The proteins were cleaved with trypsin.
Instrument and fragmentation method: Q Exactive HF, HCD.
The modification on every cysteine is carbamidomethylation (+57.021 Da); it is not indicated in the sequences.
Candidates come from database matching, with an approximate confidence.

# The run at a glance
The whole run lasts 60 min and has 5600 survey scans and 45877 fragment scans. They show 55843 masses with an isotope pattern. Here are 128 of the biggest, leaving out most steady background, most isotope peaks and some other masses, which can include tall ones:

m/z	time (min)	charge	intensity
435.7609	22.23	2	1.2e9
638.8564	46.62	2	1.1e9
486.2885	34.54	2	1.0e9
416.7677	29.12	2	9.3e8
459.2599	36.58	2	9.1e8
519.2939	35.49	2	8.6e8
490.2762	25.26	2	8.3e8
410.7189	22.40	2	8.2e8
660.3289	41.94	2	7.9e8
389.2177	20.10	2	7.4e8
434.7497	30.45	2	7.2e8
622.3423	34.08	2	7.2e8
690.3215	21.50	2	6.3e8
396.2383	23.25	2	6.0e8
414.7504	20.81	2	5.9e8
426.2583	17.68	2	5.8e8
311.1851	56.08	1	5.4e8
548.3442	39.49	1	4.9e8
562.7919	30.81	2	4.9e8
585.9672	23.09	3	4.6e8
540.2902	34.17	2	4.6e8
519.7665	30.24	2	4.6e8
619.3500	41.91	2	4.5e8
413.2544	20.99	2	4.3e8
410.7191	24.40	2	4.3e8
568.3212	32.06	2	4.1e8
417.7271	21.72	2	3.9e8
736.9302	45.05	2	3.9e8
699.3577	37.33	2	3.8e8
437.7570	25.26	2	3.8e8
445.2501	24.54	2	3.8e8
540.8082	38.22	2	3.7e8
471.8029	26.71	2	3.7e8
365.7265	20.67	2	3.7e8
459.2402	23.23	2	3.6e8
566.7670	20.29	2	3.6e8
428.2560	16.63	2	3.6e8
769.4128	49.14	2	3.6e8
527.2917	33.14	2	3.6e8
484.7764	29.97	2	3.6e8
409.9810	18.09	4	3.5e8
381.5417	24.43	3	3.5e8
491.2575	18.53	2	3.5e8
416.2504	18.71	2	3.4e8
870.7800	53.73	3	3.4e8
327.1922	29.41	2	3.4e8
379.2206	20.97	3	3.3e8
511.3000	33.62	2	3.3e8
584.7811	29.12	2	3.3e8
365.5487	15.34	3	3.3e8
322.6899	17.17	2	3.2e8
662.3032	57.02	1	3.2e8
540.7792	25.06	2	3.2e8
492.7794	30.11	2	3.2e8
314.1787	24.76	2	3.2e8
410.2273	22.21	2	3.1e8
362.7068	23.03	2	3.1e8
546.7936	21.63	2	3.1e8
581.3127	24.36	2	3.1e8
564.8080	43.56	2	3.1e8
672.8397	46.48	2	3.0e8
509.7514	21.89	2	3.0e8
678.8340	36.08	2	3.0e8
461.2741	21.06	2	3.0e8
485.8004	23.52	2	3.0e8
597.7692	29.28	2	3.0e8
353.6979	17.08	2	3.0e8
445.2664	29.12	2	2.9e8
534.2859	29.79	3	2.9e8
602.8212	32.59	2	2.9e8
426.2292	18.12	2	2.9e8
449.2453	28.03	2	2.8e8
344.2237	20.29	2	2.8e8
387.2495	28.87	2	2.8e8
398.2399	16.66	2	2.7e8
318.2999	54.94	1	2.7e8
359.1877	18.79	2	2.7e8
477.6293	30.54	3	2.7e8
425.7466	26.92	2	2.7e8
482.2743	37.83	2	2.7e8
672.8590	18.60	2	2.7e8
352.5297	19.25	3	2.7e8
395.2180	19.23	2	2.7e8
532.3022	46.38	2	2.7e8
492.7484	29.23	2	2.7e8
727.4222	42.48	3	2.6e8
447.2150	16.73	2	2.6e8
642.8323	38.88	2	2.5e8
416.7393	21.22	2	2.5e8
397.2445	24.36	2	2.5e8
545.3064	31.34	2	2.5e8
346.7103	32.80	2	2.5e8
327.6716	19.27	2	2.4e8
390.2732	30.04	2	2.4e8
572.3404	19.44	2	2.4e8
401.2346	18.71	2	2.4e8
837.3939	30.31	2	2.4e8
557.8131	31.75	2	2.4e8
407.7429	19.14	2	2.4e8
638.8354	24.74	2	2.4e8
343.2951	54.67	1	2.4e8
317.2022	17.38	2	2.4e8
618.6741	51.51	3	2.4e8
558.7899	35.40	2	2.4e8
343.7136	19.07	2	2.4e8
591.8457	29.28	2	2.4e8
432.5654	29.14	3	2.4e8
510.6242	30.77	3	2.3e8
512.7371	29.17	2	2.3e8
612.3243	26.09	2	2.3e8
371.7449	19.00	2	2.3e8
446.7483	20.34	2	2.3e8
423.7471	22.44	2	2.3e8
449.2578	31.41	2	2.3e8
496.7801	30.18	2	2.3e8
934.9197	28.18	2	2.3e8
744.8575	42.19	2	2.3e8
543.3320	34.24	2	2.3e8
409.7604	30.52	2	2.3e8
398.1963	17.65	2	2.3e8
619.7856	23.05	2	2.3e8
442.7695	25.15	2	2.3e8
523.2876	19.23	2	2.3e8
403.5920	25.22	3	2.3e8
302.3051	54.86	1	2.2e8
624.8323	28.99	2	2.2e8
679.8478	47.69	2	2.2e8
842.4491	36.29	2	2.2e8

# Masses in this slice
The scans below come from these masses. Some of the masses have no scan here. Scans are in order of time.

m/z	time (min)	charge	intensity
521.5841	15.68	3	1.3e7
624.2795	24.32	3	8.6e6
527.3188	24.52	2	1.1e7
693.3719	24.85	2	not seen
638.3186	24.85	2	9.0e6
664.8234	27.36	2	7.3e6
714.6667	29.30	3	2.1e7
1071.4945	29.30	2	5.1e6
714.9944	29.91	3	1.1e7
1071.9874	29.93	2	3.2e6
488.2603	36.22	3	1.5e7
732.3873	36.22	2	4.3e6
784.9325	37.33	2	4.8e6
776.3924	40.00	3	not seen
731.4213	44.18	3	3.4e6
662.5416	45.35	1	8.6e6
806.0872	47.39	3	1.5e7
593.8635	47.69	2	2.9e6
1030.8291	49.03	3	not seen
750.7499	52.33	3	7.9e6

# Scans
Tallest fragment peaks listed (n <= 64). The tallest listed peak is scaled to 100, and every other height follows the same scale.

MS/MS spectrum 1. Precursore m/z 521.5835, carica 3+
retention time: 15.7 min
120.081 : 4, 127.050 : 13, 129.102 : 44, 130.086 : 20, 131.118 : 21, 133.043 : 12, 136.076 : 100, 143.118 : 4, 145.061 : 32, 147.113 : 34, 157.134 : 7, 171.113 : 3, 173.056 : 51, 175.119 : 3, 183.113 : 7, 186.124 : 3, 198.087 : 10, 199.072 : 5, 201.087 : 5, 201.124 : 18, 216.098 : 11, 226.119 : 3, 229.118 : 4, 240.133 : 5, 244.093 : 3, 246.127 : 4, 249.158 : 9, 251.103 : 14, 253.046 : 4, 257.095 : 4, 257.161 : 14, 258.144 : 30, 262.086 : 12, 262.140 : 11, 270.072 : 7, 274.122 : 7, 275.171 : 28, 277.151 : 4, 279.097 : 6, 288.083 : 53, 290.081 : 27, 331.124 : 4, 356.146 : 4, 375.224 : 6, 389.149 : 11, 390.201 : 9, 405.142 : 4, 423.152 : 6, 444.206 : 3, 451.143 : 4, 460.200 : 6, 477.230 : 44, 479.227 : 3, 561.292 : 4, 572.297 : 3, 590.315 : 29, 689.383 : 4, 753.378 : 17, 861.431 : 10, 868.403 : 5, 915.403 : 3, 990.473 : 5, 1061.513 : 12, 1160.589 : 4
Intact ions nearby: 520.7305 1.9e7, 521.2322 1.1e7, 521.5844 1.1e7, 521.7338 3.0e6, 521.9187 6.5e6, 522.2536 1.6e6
Candidate sequences: {"ICEVAEGDKADIDK": "90%"}
Explained peaks:
  129.102 y(1)-H2O
  147.113 y(1)
  130.086 y(1)-NH3
  133.043 C(cam) immonium
  1061.513 y(10)
  262.140 y(2)
  861.431 y(8)
  274.122 b(2)
  375.224 y(3)
  990.473 y(9)
  246.127 a(2)
  1160.589 y(11)
  689.383 y(6)
  561.292 y(5)
Likely interfering peptide: DGDYLSDQK (2+, m/z 520.73): b(2) 173.056, y(2) 275.171, b(3) 288.083, y(3) 390.201, b(4) 451.143, y(4) 477.230, y(5) 590.315, y(6) 753.378, y(7) 868.403

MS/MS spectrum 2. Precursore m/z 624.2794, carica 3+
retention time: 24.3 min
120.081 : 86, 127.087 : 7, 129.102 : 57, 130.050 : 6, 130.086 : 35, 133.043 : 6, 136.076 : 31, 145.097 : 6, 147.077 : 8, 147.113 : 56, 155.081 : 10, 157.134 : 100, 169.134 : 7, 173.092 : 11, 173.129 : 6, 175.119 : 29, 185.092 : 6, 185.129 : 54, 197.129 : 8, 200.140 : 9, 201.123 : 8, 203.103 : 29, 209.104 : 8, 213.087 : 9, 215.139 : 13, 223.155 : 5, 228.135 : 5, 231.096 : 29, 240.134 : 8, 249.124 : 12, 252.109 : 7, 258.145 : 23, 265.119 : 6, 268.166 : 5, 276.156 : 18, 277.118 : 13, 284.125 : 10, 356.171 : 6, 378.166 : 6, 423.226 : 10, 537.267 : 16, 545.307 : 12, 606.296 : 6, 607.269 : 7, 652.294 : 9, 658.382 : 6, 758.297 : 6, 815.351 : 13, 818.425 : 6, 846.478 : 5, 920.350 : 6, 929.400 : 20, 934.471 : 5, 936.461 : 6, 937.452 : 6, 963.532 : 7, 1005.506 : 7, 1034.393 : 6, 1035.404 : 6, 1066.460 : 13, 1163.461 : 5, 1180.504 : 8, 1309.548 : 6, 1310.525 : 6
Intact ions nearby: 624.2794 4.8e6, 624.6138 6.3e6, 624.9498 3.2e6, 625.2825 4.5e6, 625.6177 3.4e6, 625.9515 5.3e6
Candidate sequences: {"LATEFENHNYDNFEK": "99%"}
Explained peaks:
  157.134 a(2)
  120.081 F immonium
  129.102 y(1)-H2O
  147.113 y(1)
  185.129 b(2)
  130.086 y(1)-NH3
  136.076 Y immonium
  231.096 TE internal
  203.103 TE-CO internal
  258.145 y(2)-H2O
  929.400 y(7)
  276.156 y(2)
  537.267 y(4)
  277.118 EF internal
  815.351 y(6)
  1066.460 y(8)
  249.124 EF-CO internal
  173.092 AT internal
  155.081 AT-H2O internal
  423.226 y(3)
  652.294 y(5)
  213.087 TE-H2O internal
  1180.504 y(9)
  252.109 NH internal
  1309.548 y(10)
  378.166 TEF internal
  145.097 AT-CO internal
  268.166 b(3)-H2O

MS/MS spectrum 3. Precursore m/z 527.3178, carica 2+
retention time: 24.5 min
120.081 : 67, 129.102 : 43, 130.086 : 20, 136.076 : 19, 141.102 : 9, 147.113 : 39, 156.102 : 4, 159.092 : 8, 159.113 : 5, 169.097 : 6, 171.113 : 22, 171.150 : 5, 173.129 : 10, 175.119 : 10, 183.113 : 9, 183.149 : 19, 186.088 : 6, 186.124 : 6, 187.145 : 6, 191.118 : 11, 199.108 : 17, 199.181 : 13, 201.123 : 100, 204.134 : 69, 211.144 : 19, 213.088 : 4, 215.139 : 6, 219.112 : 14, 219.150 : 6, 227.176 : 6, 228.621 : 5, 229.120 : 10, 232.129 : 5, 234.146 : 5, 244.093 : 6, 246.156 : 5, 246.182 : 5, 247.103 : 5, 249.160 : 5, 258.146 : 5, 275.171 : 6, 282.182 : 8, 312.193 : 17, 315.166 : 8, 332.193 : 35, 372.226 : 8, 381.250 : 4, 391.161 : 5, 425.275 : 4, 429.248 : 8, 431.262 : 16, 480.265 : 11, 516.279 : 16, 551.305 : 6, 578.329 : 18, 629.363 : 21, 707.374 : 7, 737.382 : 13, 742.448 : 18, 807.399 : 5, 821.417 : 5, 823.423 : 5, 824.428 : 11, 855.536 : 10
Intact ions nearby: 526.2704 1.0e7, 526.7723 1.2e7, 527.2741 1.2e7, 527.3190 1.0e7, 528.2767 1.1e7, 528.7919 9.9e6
Candidate sequences: {"TPLIISGPGAK": "99%"}
Explained peaks:
  201.123 y(2)-NH3
  129.102 y(1)-H2O
  147.113 y(1)
  171.113 a(2)
  629.363 y(7)
  130.086 y(1)-NH3
  742.448 y(8)
  312.193 b(3)
  199.108 b(2)
  516.279 y(6)
  855.536 y(9)
  372.226 y(4)
  429.248 y(5)
  275.171 y(3)
  258.146 y(3)-NH3
  425.275 b(4)

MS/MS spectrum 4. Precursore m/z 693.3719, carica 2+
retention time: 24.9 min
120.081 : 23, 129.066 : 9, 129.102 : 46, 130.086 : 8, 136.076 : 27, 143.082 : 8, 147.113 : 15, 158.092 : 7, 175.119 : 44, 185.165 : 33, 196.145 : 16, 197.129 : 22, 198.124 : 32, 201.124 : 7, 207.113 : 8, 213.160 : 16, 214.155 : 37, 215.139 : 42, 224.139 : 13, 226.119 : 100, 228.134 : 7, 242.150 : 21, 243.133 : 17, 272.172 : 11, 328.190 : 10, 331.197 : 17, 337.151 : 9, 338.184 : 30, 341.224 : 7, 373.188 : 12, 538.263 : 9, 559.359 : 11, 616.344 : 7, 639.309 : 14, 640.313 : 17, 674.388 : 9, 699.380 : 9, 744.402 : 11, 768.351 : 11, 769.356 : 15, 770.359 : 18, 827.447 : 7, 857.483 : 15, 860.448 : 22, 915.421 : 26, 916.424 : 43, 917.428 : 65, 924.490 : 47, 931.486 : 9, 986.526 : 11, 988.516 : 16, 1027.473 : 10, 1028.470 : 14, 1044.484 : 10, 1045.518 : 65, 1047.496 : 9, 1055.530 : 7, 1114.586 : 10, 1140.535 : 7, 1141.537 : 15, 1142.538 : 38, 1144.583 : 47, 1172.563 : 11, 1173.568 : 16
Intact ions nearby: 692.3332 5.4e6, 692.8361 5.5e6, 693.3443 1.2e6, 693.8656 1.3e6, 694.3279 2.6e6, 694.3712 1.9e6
Candidate sequences: {"QLVGGAGEDTVLAR": "99%"}
Explained peaks:
  1045.518 y(11)
  1144.583 y(12)
  175.119 y(1)
  214.155 a(2)
  860.448 y(8)
  242.150 b(2)
  988.516 y(10)
  224.139 b(2)-H2O
  559.359 y(5)
  674.388 y(6)
  931.486 y(9)
  341.224 b(3)
  158.092 y(1)-NH3
Likely interfering peptide: LEPQFETAEYR (2+, m/z 691.83): b(2) 243.133, y(2) 338.184, y(4) 538.263, y(5) 639.309, y(6) 768.351, y(7) 915.421, y(9) 1140.535

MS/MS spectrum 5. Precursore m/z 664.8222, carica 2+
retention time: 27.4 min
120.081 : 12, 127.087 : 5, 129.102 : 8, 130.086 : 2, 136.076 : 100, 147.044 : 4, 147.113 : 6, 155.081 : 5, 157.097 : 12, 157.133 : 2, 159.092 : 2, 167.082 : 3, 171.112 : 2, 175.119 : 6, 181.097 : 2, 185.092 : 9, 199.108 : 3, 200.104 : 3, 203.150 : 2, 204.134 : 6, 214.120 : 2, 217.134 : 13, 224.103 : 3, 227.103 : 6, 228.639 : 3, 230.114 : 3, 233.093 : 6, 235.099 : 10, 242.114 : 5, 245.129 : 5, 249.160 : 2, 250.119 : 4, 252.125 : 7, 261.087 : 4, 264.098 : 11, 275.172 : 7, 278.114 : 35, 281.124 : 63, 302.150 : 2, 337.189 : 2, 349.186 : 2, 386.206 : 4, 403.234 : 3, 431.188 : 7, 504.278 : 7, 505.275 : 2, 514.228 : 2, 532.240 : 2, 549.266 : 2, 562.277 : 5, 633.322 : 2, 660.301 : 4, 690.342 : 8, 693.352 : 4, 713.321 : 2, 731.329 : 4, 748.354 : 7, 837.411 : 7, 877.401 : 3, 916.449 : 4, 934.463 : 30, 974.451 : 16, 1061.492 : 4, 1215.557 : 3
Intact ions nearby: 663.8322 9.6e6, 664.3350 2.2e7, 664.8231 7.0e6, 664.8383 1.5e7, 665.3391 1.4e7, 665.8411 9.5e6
Candidate sequences: {"IGPSPEWMQQR": "90%"}
Explained peaks:
  974.451 y(7)
  748.354 y(5)
  175.119 y(1)
  562.277 y(4)
  731.329 y(5)-NH3
  1061.492 y(8)
  877.401 y(6)
  1215.557 y(10)
  337.189 b(4)-H2O
  159.092 W immonium
  171.112 b(2)

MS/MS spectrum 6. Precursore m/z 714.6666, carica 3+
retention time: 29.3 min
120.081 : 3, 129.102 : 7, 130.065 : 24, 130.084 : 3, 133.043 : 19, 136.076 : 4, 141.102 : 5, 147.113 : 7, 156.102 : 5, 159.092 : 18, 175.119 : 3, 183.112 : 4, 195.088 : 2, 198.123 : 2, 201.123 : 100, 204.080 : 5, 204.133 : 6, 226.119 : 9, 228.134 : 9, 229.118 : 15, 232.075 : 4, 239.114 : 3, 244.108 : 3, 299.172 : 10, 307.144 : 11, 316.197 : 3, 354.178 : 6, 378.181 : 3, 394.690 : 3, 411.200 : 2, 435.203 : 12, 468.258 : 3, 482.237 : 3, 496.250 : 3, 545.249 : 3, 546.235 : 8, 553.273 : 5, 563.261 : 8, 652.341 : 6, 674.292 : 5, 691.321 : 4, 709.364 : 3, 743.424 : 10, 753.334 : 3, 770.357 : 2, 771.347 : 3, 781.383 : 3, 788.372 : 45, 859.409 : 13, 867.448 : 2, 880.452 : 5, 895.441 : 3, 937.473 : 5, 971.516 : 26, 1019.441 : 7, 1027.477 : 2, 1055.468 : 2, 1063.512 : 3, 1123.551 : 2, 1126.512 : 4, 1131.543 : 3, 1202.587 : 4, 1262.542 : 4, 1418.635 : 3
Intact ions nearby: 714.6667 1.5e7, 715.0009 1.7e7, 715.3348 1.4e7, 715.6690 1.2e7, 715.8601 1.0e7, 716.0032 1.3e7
Candidate sequences: {"DISGLTHGVGWCAPQQGACK": "99%"}
Explained peaks:
  201.123 a(2)
  788.372 y(7)
  133.043 C(cam) immonium
  159.092 W immonium
  229.118 b(2)
  859.409 y(8)
  435.203 y(4)
  307.144 y(2)
  226.119 PQ internal
  563.261 y(5)
  546.235 y(5)-NH3
  129.102 y(1)-H2O
  1019.441 y(9)
  147.113 y(1)
  354.178 PQQ internal
  553.273 b(11)-H2O++
  937.473 b(10)
  674.292 y(6)-NH3
  204.080 CA-CO internal
  880.452 b(9)
  691.321 y(6)
  1262.542 y(11)
  232.075 CA internal
  1418.635 y(13)
  394.690 y(7)++
  130.084 y(1)-NH3
  244.108 GW internal
  482.237 PQQGA internal
  771.347 y(7)-NH3
  781.383 b(8)
  378.181 y(3)
  239.114 TH internal
  1123.551 b(11)
  198.123 PQ-CO internal
  195.088 HG internal
  411.200 PQQG internal
Likely interfering peptide: INACPMPVVICR (2+, m/z 715.36): y(1) 175.119, b(2) 228.134, b(3) 299.172, y(6) 743.424, y(8) 971.516, y(9) 1131.543, y(10) 1202.587

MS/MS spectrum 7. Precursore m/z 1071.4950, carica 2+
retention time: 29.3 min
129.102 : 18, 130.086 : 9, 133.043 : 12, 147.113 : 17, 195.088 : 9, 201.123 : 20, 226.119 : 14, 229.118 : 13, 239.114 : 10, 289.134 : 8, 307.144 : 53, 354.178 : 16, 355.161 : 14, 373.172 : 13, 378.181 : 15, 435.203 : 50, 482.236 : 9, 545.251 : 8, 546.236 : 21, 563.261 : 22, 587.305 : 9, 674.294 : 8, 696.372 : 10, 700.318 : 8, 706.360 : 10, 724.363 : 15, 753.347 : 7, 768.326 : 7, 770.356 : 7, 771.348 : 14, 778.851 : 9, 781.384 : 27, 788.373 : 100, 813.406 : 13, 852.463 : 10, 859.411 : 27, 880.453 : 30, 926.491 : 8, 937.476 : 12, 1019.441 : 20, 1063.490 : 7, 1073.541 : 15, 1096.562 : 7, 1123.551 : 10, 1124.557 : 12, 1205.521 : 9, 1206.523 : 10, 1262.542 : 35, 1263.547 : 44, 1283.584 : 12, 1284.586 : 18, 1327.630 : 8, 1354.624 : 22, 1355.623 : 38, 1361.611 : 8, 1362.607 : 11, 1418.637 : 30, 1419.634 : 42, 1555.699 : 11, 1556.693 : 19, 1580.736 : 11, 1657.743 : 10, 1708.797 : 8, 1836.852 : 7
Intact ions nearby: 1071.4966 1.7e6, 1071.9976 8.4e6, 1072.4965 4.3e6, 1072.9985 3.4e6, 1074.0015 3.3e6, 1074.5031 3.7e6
The same neutral mass as scan 6, in a different charge state and at about the same time. Recurring here: scan 6's y(3), y(4), y(5), y(7), y(8), y(9), y(11) and y(13).
Candidate sequences: {"DISGLTHGVGWCAPQQGACK": "99%"}
Explained peaks:
  788.373 y(7)
  307.144 y(2)
  435.203 y(4)
  1263.547 y(11) isotope
  1419.634 y(13) isotope
  1262.542 y(11)
  1418.637 y(13)
  880.453 b(9)
  781.384 b(8)
  859.411 y(8)
  563.261 y(5)
  1354.624 b(13)
  546.236 y(5)-NH3
  1019.441 y(9)
  201.123 a(2)
  1556.693 y(14) isotope
  1284.586 b(12) isotope
  129.102 y(1)-H2O
  147.113 y(1)
  354.178 PQQ internal
  378.181 y(3)
  724.363 b(7)
  771.348 y(7)-NH3
  355.161 b(4)-H2O
  226.119 PQ internal
  373.172 b(4)
  229.118 b(2)
  1283.584 b(12)
  937.476 b(10)
  1124.557 b(11) isotope
  133.043 C(cam) immonium
  1555.699 y(14)
  1362.607 y(12) isotope
  696.372 a(7)
  1123.551 b(11)
  706.360 b(7)-H2O
  239.114 TH internal
  852.463 a(9)
  1206.523 y(10) isotope
  195.088 HG internal
  587.305 b(6)
  482.236 PQQGA internal
  130.086 y(1)-NH3
  1205.521 y(10)
  289.134 y(2)-H2O
  1361.611 y(12)
  674.294 y(6)-NH3

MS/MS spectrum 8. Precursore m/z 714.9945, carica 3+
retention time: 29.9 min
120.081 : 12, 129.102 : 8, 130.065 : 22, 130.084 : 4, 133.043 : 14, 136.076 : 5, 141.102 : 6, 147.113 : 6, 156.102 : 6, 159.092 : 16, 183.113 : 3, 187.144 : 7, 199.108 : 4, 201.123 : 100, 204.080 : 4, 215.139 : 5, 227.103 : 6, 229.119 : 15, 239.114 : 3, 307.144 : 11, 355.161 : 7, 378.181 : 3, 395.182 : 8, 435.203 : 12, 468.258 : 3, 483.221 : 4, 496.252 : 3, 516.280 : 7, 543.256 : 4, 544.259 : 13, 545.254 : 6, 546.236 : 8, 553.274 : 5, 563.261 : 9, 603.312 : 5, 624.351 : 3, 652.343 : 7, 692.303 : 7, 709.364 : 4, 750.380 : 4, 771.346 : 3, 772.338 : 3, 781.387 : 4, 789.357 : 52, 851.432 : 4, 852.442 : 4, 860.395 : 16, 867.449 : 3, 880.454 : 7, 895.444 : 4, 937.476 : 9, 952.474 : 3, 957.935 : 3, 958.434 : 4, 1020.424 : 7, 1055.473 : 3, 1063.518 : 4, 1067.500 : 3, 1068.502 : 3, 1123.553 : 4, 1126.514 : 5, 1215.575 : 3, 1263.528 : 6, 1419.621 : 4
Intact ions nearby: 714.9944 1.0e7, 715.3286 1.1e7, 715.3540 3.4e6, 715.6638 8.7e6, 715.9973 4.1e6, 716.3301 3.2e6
Compared with scan 6, the neutral mass is about 0.98 Da heavier. Recurring here: scan 6's b(9), b(10), b(11), y(1), y(2), y(3), y(4) and y(5). Shifted by that mass, divided by the ion's charge: scan 6's y(6) to 692.303, y(7) to 789.357, y(7)++ to 395.182, y(8) to 860.395, y(9) to 1020.424.
Candidate sequences: {"DISGLTHGVGWCAPQ[Deamidated]QGACK": "98%"}
Explained peaks:
  201.123 a(2)
  789.357 y(7)
  159.092 W immonium
  860.395 y(8)
  229.119 b(2)
  133.043 C(cam) immonium
  435.203 y(4)
  307.144 y(2)
  563.261 y(5)
  937.476 b(10)
  395.182 y(7)++
  546.236 y(5)-NH3
  129.102 y(1)-H2O
  355.161 b(4)-H2O
  1020.424 y(9)
  880.454 b(9)
  692.303 y(6)
  187.144 LT-CO internal
  147.113 y(1)
  227.103 PQ[Deamidated] internal
  1263.528 y(11)
  215.139 LT internal
  553.274 b(11)-H2O++
  781.387 b(8)
  958.434 y(18)++ isotope
  1123.553 b(11)
  199.108 PQ[Deamidated]-CO internal
  1419.621 y(13)
  483.221 PQ[Deamidated]QGA internal
  130.084 y(1)-NH3
  378.181 y(3)
  772.338 y(7)-NH3
  957.935 y(18)++
  239.114 TH internal

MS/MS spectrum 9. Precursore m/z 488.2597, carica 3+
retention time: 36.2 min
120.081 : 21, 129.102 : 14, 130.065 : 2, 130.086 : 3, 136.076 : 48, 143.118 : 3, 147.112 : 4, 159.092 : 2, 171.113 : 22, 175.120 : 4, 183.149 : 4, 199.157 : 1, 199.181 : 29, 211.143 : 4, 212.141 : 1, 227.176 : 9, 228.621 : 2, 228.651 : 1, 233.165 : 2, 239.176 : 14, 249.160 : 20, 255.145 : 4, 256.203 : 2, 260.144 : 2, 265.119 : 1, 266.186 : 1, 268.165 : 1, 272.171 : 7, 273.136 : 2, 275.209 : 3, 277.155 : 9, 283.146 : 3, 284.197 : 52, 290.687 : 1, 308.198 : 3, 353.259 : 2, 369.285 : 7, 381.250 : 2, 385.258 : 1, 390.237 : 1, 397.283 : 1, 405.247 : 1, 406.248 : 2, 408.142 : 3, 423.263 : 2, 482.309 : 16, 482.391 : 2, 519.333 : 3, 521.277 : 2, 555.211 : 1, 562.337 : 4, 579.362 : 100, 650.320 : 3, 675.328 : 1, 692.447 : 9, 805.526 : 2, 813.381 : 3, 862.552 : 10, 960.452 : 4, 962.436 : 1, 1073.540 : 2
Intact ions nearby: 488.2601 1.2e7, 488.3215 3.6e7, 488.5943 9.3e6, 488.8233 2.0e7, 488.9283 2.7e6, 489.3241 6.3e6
Candidate sequences: {"LLYLFYEDMKK": "99%"}
Explained peaks:
  136.076 Y immonium
  199.181 a(2)
  120.081 F immonium
  129.102 y(1)-H2O
  227.176 b(2)
  960.452 y(7)
  147.112 y(1)
  130.086 y(1)-NH3
  813.381 y(6)
  408.142 YED internal
  650.320 y(5)
  275.209 y(2)
  521.277 y(4)
  406.248 y(3)
  1073.540 y(8)
  555.211 FYED internal
  390.237 b(3)
Likely interfering peptide: IGLLPPIPR (2+, m/z 488.32): b(2) 171.113, y(1) 175.120, y(2) 272.171, b(3) 284.197, y(3) 385.258, b(4) 397.283, y(4) 482.309, y(5) 579.362, y(6) 692.447, y(7) 805.526, y(8) 862.552

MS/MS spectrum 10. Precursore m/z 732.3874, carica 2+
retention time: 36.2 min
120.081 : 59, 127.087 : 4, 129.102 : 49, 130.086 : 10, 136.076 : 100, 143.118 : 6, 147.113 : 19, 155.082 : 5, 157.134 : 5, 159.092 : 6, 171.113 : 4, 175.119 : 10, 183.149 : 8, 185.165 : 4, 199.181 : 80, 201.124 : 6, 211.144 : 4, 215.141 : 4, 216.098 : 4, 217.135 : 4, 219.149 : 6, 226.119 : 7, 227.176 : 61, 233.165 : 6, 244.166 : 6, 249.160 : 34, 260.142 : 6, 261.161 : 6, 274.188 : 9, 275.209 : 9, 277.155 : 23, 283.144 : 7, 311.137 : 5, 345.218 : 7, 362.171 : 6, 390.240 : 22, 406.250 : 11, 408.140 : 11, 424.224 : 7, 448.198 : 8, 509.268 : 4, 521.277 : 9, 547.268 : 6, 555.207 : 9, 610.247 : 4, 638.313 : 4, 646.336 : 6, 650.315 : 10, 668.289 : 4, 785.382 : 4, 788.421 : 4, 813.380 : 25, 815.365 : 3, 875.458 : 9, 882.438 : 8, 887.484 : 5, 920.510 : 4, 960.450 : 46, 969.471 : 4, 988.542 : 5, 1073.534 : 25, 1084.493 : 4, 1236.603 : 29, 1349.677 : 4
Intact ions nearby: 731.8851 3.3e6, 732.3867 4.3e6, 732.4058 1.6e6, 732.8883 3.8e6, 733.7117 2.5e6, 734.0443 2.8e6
Candidate sequences: {"LLYLFYEDMKK via the M+1 peak": "99%"}
Explained peaks:
  136.076 Y immonium
  199.181 a(2)
  227.176 b(2)
  120.081 F immonium
  129.102 y(1)-H2O
  960.450 y(7)
  249.160 LY-CO internal
  1236.603 y(9)
  1073.534 y(8)
  813.380 y(6)
  277.155 LY internal
  390.240 b(3)
  147.113 y(1)
  406.250 y(3)
  408.140 YED internal
  130.086 y(1)-NH3
  650.315 y(5)
  555.207 FYED internal
  275.209 y(2)
  521.277 y(4)
  424.224 YLF internal
  283.144 FY-CO internal
  261.161 LF internal
  233.165 LF-CO internal
  260.142 MK internal
  311.137 FY internal
  1349.677 y(10)

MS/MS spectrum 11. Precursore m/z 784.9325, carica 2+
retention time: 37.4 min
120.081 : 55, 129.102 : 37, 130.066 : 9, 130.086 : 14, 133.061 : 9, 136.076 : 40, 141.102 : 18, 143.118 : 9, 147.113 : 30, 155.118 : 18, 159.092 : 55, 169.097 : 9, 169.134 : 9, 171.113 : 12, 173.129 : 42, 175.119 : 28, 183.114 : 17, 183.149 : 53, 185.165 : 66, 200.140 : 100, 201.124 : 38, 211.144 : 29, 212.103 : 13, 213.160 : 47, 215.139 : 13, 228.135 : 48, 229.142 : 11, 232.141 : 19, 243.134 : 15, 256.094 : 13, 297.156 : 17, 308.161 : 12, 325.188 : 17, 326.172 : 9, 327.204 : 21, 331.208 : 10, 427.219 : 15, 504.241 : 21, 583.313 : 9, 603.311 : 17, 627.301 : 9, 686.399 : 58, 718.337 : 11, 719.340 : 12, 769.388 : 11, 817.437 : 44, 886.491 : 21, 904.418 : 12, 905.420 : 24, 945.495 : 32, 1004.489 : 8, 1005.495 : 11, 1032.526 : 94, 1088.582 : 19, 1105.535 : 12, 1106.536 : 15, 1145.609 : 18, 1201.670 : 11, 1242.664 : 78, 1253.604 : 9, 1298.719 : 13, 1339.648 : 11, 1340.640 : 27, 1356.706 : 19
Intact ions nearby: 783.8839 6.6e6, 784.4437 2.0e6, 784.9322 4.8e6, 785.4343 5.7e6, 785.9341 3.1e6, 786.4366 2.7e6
Candidate sequences: {"VINPLSQMGANIVGR": "99%"}
Explained peaks:
  1032.526 y(10)
  1242.664 y(12)
  185.165 a(2)
  686.399 y(7)
  213.160 b(2)
  817.437 y(8)
  945.495 y(9)
  175.119 y(1)
  327.204 b(3)
  1356.706 y(13)
  232.141 y(2)
  1145.609 y(11)
  325.188 INP internal
  331.208 y(3)
Likely interfering peptide: NISFTVWDVGGQDK (2+, m/z 783.38): y(1) 147.113, b(2) 228.135, y(5) 504.241, y(6) 603.311, y(7) 718.337, y(8) 904.418

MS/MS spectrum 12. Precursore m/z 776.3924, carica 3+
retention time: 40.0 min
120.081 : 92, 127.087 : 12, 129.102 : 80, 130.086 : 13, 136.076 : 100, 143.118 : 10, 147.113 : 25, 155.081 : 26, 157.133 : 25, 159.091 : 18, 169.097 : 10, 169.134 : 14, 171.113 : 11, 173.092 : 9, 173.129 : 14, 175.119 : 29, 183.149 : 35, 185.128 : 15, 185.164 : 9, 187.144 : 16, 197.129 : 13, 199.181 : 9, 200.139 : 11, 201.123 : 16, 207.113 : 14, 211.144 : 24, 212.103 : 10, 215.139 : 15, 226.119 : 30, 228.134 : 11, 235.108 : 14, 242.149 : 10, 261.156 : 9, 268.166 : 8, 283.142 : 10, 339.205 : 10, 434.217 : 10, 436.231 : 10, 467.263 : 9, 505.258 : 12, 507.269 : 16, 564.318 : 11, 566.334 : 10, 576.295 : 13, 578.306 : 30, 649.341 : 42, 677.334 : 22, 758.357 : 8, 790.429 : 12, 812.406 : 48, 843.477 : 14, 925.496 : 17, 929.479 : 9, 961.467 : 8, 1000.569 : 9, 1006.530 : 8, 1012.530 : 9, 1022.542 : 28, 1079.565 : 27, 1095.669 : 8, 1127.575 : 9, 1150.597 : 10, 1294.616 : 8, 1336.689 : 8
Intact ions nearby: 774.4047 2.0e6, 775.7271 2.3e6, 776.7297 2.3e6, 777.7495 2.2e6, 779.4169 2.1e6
Candidate sequences: {"AIGTAFSENVGGAAGPLYAAAFNR via the M+2 peak": "95%"}
Explained peaks:
  136.076 Y immonium
  120.081 F immonium
  812.406 y(7)
  649.341 y(6)
  183.149 PL-CO internal
  226.119 AGP internal
  578.306 y(5)
  175.119 y(1)
  1022.542 y(9)
  1079.565 y(10)
  155.081 GP internal
  157.133 a(2)
  211.144 PL internal
  925.496 y(8)
  507.269 y(4)
  185.128 b(2)
  235.108 FS internal
  207.113 FS-CO internal
  127.087 GP-CO internal
  171.113 IG internal
  242.149 b(3)
  1150.597 y(11)
  339.205 AGPL internal
  143.118 IG-CO internal
  436.231 y(3)
  173.092 TA internal
  1127.575 y(23)++
  268.166 GPL internal

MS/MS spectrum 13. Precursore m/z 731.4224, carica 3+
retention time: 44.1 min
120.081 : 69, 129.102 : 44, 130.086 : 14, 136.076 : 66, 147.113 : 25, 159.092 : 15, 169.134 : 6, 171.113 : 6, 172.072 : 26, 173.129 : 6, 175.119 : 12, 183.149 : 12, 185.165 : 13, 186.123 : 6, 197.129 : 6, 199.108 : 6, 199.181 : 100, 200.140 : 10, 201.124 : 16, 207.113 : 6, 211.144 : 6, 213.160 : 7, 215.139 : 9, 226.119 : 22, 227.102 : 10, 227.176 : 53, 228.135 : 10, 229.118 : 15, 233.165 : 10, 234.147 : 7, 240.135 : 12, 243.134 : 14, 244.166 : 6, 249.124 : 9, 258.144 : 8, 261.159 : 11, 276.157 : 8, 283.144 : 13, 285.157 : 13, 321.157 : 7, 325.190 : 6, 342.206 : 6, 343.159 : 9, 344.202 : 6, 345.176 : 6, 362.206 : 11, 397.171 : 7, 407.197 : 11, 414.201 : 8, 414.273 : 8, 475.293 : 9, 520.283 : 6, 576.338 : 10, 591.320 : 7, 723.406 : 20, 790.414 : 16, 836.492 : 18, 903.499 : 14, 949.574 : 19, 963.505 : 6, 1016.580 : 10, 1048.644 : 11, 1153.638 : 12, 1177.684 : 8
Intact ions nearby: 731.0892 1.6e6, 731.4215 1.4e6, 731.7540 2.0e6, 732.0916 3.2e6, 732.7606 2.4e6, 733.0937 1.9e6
Candidate sequences: {"LIVENIDKLHLIAQALMEK via the M+1 peak": "99%"}
Explained peaks:
  199.181 a(2)
  227.176 b(2)
  129.102 y(1)-H2O
  147.113 y(1)
  836.492 b(15)++
  790.414 y(7)
  903.499 y(8)
  130.086 y(1)-NH3
  1153.638 y(10)
  407.197 y(3)
  1016.580 y(9)
  276.157 y(2)
  258.144 y(2)-H2O
  591.320 y(5)
  342.206 IVE internal
  520.283 y(4)

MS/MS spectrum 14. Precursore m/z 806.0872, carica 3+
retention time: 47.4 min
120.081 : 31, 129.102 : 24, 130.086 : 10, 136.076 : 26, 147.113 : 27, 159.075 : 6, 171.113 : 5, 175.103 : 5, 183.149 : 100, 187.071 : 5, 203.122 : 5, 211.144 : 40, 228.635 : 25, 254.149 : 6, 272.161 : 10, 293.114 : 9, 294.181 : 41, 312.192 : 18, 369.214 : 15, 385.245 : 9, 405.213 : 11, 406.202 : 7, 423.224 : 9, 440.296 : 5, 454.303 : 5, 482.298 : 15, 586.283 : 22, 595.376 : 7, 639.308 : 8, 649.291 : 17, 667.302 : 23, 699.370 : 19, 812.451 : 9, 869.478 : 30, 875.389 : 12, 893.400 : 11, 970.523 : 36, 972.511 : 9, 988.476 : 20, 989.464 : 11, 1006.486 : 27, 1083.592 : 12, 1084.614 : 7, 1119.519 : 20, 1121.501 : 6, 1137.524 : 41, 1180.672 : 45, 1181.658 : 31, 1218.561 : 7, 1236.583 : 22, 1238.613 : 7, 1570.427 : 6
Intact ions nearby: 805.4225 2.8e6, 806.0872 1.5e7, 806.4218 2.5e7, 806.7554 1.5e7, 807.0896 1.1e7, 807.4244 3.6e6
Candidate sequences: {"EGVE[Methyl]THPEIMVPLTGILYEFK": "75%", "E[Methyl]GVETHPEIMVPLTGILYEFK": "5%", "another sequence or form": "20%"}
Explained peaks, assuming the first:
  183.149 PL-CO internal
  1180.672 y(10)
  1137.524 b(10)
  294.181 y(2)
  211.144 PL internal
  970.523 y(8)
  120.081 F immonium
  869.478 y(7)
  1006.486 b(9)
  147.113 y(1)
  136.076 Y immonium
  129.102 y(1)-H2O
  667.302 b(6)
  1236.583 b(11)
  586.283 y(4)
  1119.519 b(10)-H2O
  988.476 b(9)-H2O
  699.370 y(5)
  312.192 PLT internal
  649.291 b(6)-H2O
  369.214 PLTG internal
  482.298 PLTGI internal
  1083.592 y(9)
  875.389 b(8)-H2O
  893.400 b(8)
  405.213 y(3)-H2O
  130.086 y(1)-NH3
  272.161 LTG internal
  423.224 y(3)
  812.451 y(6)
  385.245 LTGI internal
  293.114 YE internal
  639.308 a(6)
  406.202 y(3)-NH3
  254.149 LTG-H2O internal
  159.075 a(2)
  187.071 b(2)
  171.113 GI internal

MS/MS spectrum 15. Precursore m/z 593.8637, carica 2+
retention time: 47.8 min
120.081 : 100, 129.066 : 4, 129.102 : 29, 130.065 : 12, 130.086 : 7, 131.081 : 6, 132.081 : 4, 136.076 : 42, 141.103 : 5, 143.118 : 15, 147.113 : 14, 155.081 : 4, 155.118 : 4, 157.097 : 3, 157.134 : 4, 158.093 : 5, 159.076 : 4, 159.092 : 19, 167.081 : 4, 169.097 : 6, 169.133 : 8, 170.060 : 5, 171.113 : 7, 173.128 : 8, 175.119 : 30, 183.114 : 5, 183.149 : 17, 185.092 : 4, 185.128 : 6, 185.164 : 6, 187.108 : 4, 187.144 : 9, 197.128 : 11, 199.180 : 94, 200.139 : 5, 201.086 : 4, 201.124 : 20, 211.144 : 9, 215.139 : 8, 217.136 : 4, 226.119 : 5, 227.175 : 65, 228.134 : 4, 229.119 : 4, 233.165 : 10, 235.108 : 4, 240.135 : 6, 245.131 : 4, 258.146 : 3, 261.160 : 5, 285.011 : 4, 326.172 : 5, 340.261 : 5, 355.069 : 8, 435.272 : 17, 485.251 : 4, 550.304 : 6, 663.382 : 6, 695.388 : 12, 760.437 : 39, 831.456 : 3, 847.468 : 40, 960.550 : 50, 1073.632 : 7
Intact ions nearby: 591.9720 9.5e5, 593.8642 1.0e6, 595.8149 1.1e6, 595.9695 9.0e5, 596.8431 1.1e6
Candidate sequences: {"ILLSPLDFLR": "99%"}
Explained peaks:
  120.081 F immonium
  199.180 a(2)
  227.175 b(2)
  960.550 y(8)
  847.468 y(7)
  760.437 y(6)
  175.119 y(1)
  201.124 LS internal
  435.272 y(3)
  183.149 PL-CO internal
  233.165 FL-CO internal
  211.144 PL internal
  173.128 LS-CO internal
  1073.632 y(9)
  663.382 y(5)
  550.304 y(4)
  261.160 FL internal
  158.093 y(1)-NH3
  340.261 b(3)
  326.172 PLD internal
  183.114 LS-H2O internal
  167.081 SP-H2O internal
  229.119 LD internal
  185.092 SP internal
  157.097 SP-CO internal

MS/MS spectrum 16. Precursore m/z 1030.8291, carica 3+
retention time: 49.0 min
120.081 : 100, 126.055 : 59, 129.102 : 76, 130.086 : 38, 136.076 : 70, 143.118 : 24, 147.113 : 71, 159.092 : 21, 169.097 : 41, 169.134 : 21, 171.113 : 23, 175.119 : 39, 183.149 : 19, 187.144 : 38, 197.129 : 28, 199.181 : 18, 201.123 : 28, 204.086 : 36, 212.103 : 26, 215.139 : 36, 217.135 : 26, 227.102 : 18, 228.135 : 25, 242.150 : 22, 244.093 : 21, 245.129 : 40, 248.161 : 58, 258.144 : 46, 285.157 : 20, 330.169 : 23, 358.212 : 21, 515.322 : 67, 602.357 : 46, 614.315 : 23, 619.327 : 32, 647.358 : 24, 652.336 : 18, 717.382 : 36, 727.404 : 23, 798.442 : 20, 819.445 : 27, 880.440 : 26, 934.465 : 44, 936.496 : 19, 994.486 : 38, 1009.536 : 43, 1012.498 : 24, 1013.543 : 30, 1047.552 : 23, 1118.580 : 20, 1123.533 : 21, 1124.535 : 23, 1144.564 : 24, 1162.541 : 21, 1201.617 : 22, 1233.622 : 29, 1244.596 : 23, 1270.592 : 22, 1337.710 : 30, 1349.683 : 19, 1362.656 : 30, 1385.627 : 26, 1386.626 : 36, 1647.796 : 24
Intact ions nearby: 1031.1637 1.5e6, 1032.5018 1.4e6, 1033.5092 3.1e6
Candidate sequences: {"SGLLDQLACATGGMITIDFENYDSPAVTK via the M+3 peak": "99%"}
Explained peaks:
  120.081 F immonium
  129.102 y(1)-H2O
  147.113 y(1)
  136.076 Y immonium
  515.322 y(5)
  248.161 y(2)
  602.357 y(6)
  258.144 b(3)
  130.086 y(1)-NH3
  994.486 y(9)
  1386.626 y(12) isotope
  717.382 y(7)
  201.123 y(4)-NH3++
  1385.627 y(12)
  880.440 y(8)
  614.315 b(6)
  1244.596 b(13)
  1124.535 y(10) isotope
  330.169 TID internal
  727.404 b(7)
  1270.592 y(11)
  1123.533 y(10)
  798.442 b(8)

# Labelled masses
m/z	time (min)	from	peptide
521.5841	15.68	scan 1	ICEVAEGDKADIDK
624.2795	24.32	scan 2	LATEFENHNYDNFEK
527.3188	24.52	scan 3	TPLIISGPGAK
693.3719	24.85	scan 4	QLVGGAGEDTVLAR
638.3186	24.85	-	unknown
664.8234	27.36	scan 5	IGPSPEWMQQR
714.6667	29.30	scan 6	DISGLTHGVGWCAPQQGACK
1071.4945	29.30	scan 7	DISGLTHGVGWCAPQQGACK
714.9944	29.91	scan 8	DISGLTHGVGWCAPQ[Deamidated]QGACK
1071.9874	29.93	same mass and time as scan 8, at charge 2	DISGLTHGVGWCAPQ[Deamidated]QGACK
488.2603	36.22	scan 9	LLYLFYEDMKK
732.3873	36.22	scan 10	LLYLFYEDMKK via the M+1 peak
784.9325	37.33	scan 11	VINPLSQMGANIVGR
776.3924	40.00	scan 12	AIGTAFSENVGGAAGPLYAAAFNR via the M+2 peak
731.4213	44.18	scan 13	LIVENIDKLHLIAQALMEK via the M+1 peak
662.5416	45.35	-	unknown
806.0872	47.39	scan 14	EGVE[Methyl]THPEIMVPLTGILYEFK (site uncertain)
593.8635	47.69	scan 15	ILLSPLDFLR
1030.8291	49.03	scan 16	SGLLDQLACATGGMITIDFENYDSPAVTK via the M+3 peak
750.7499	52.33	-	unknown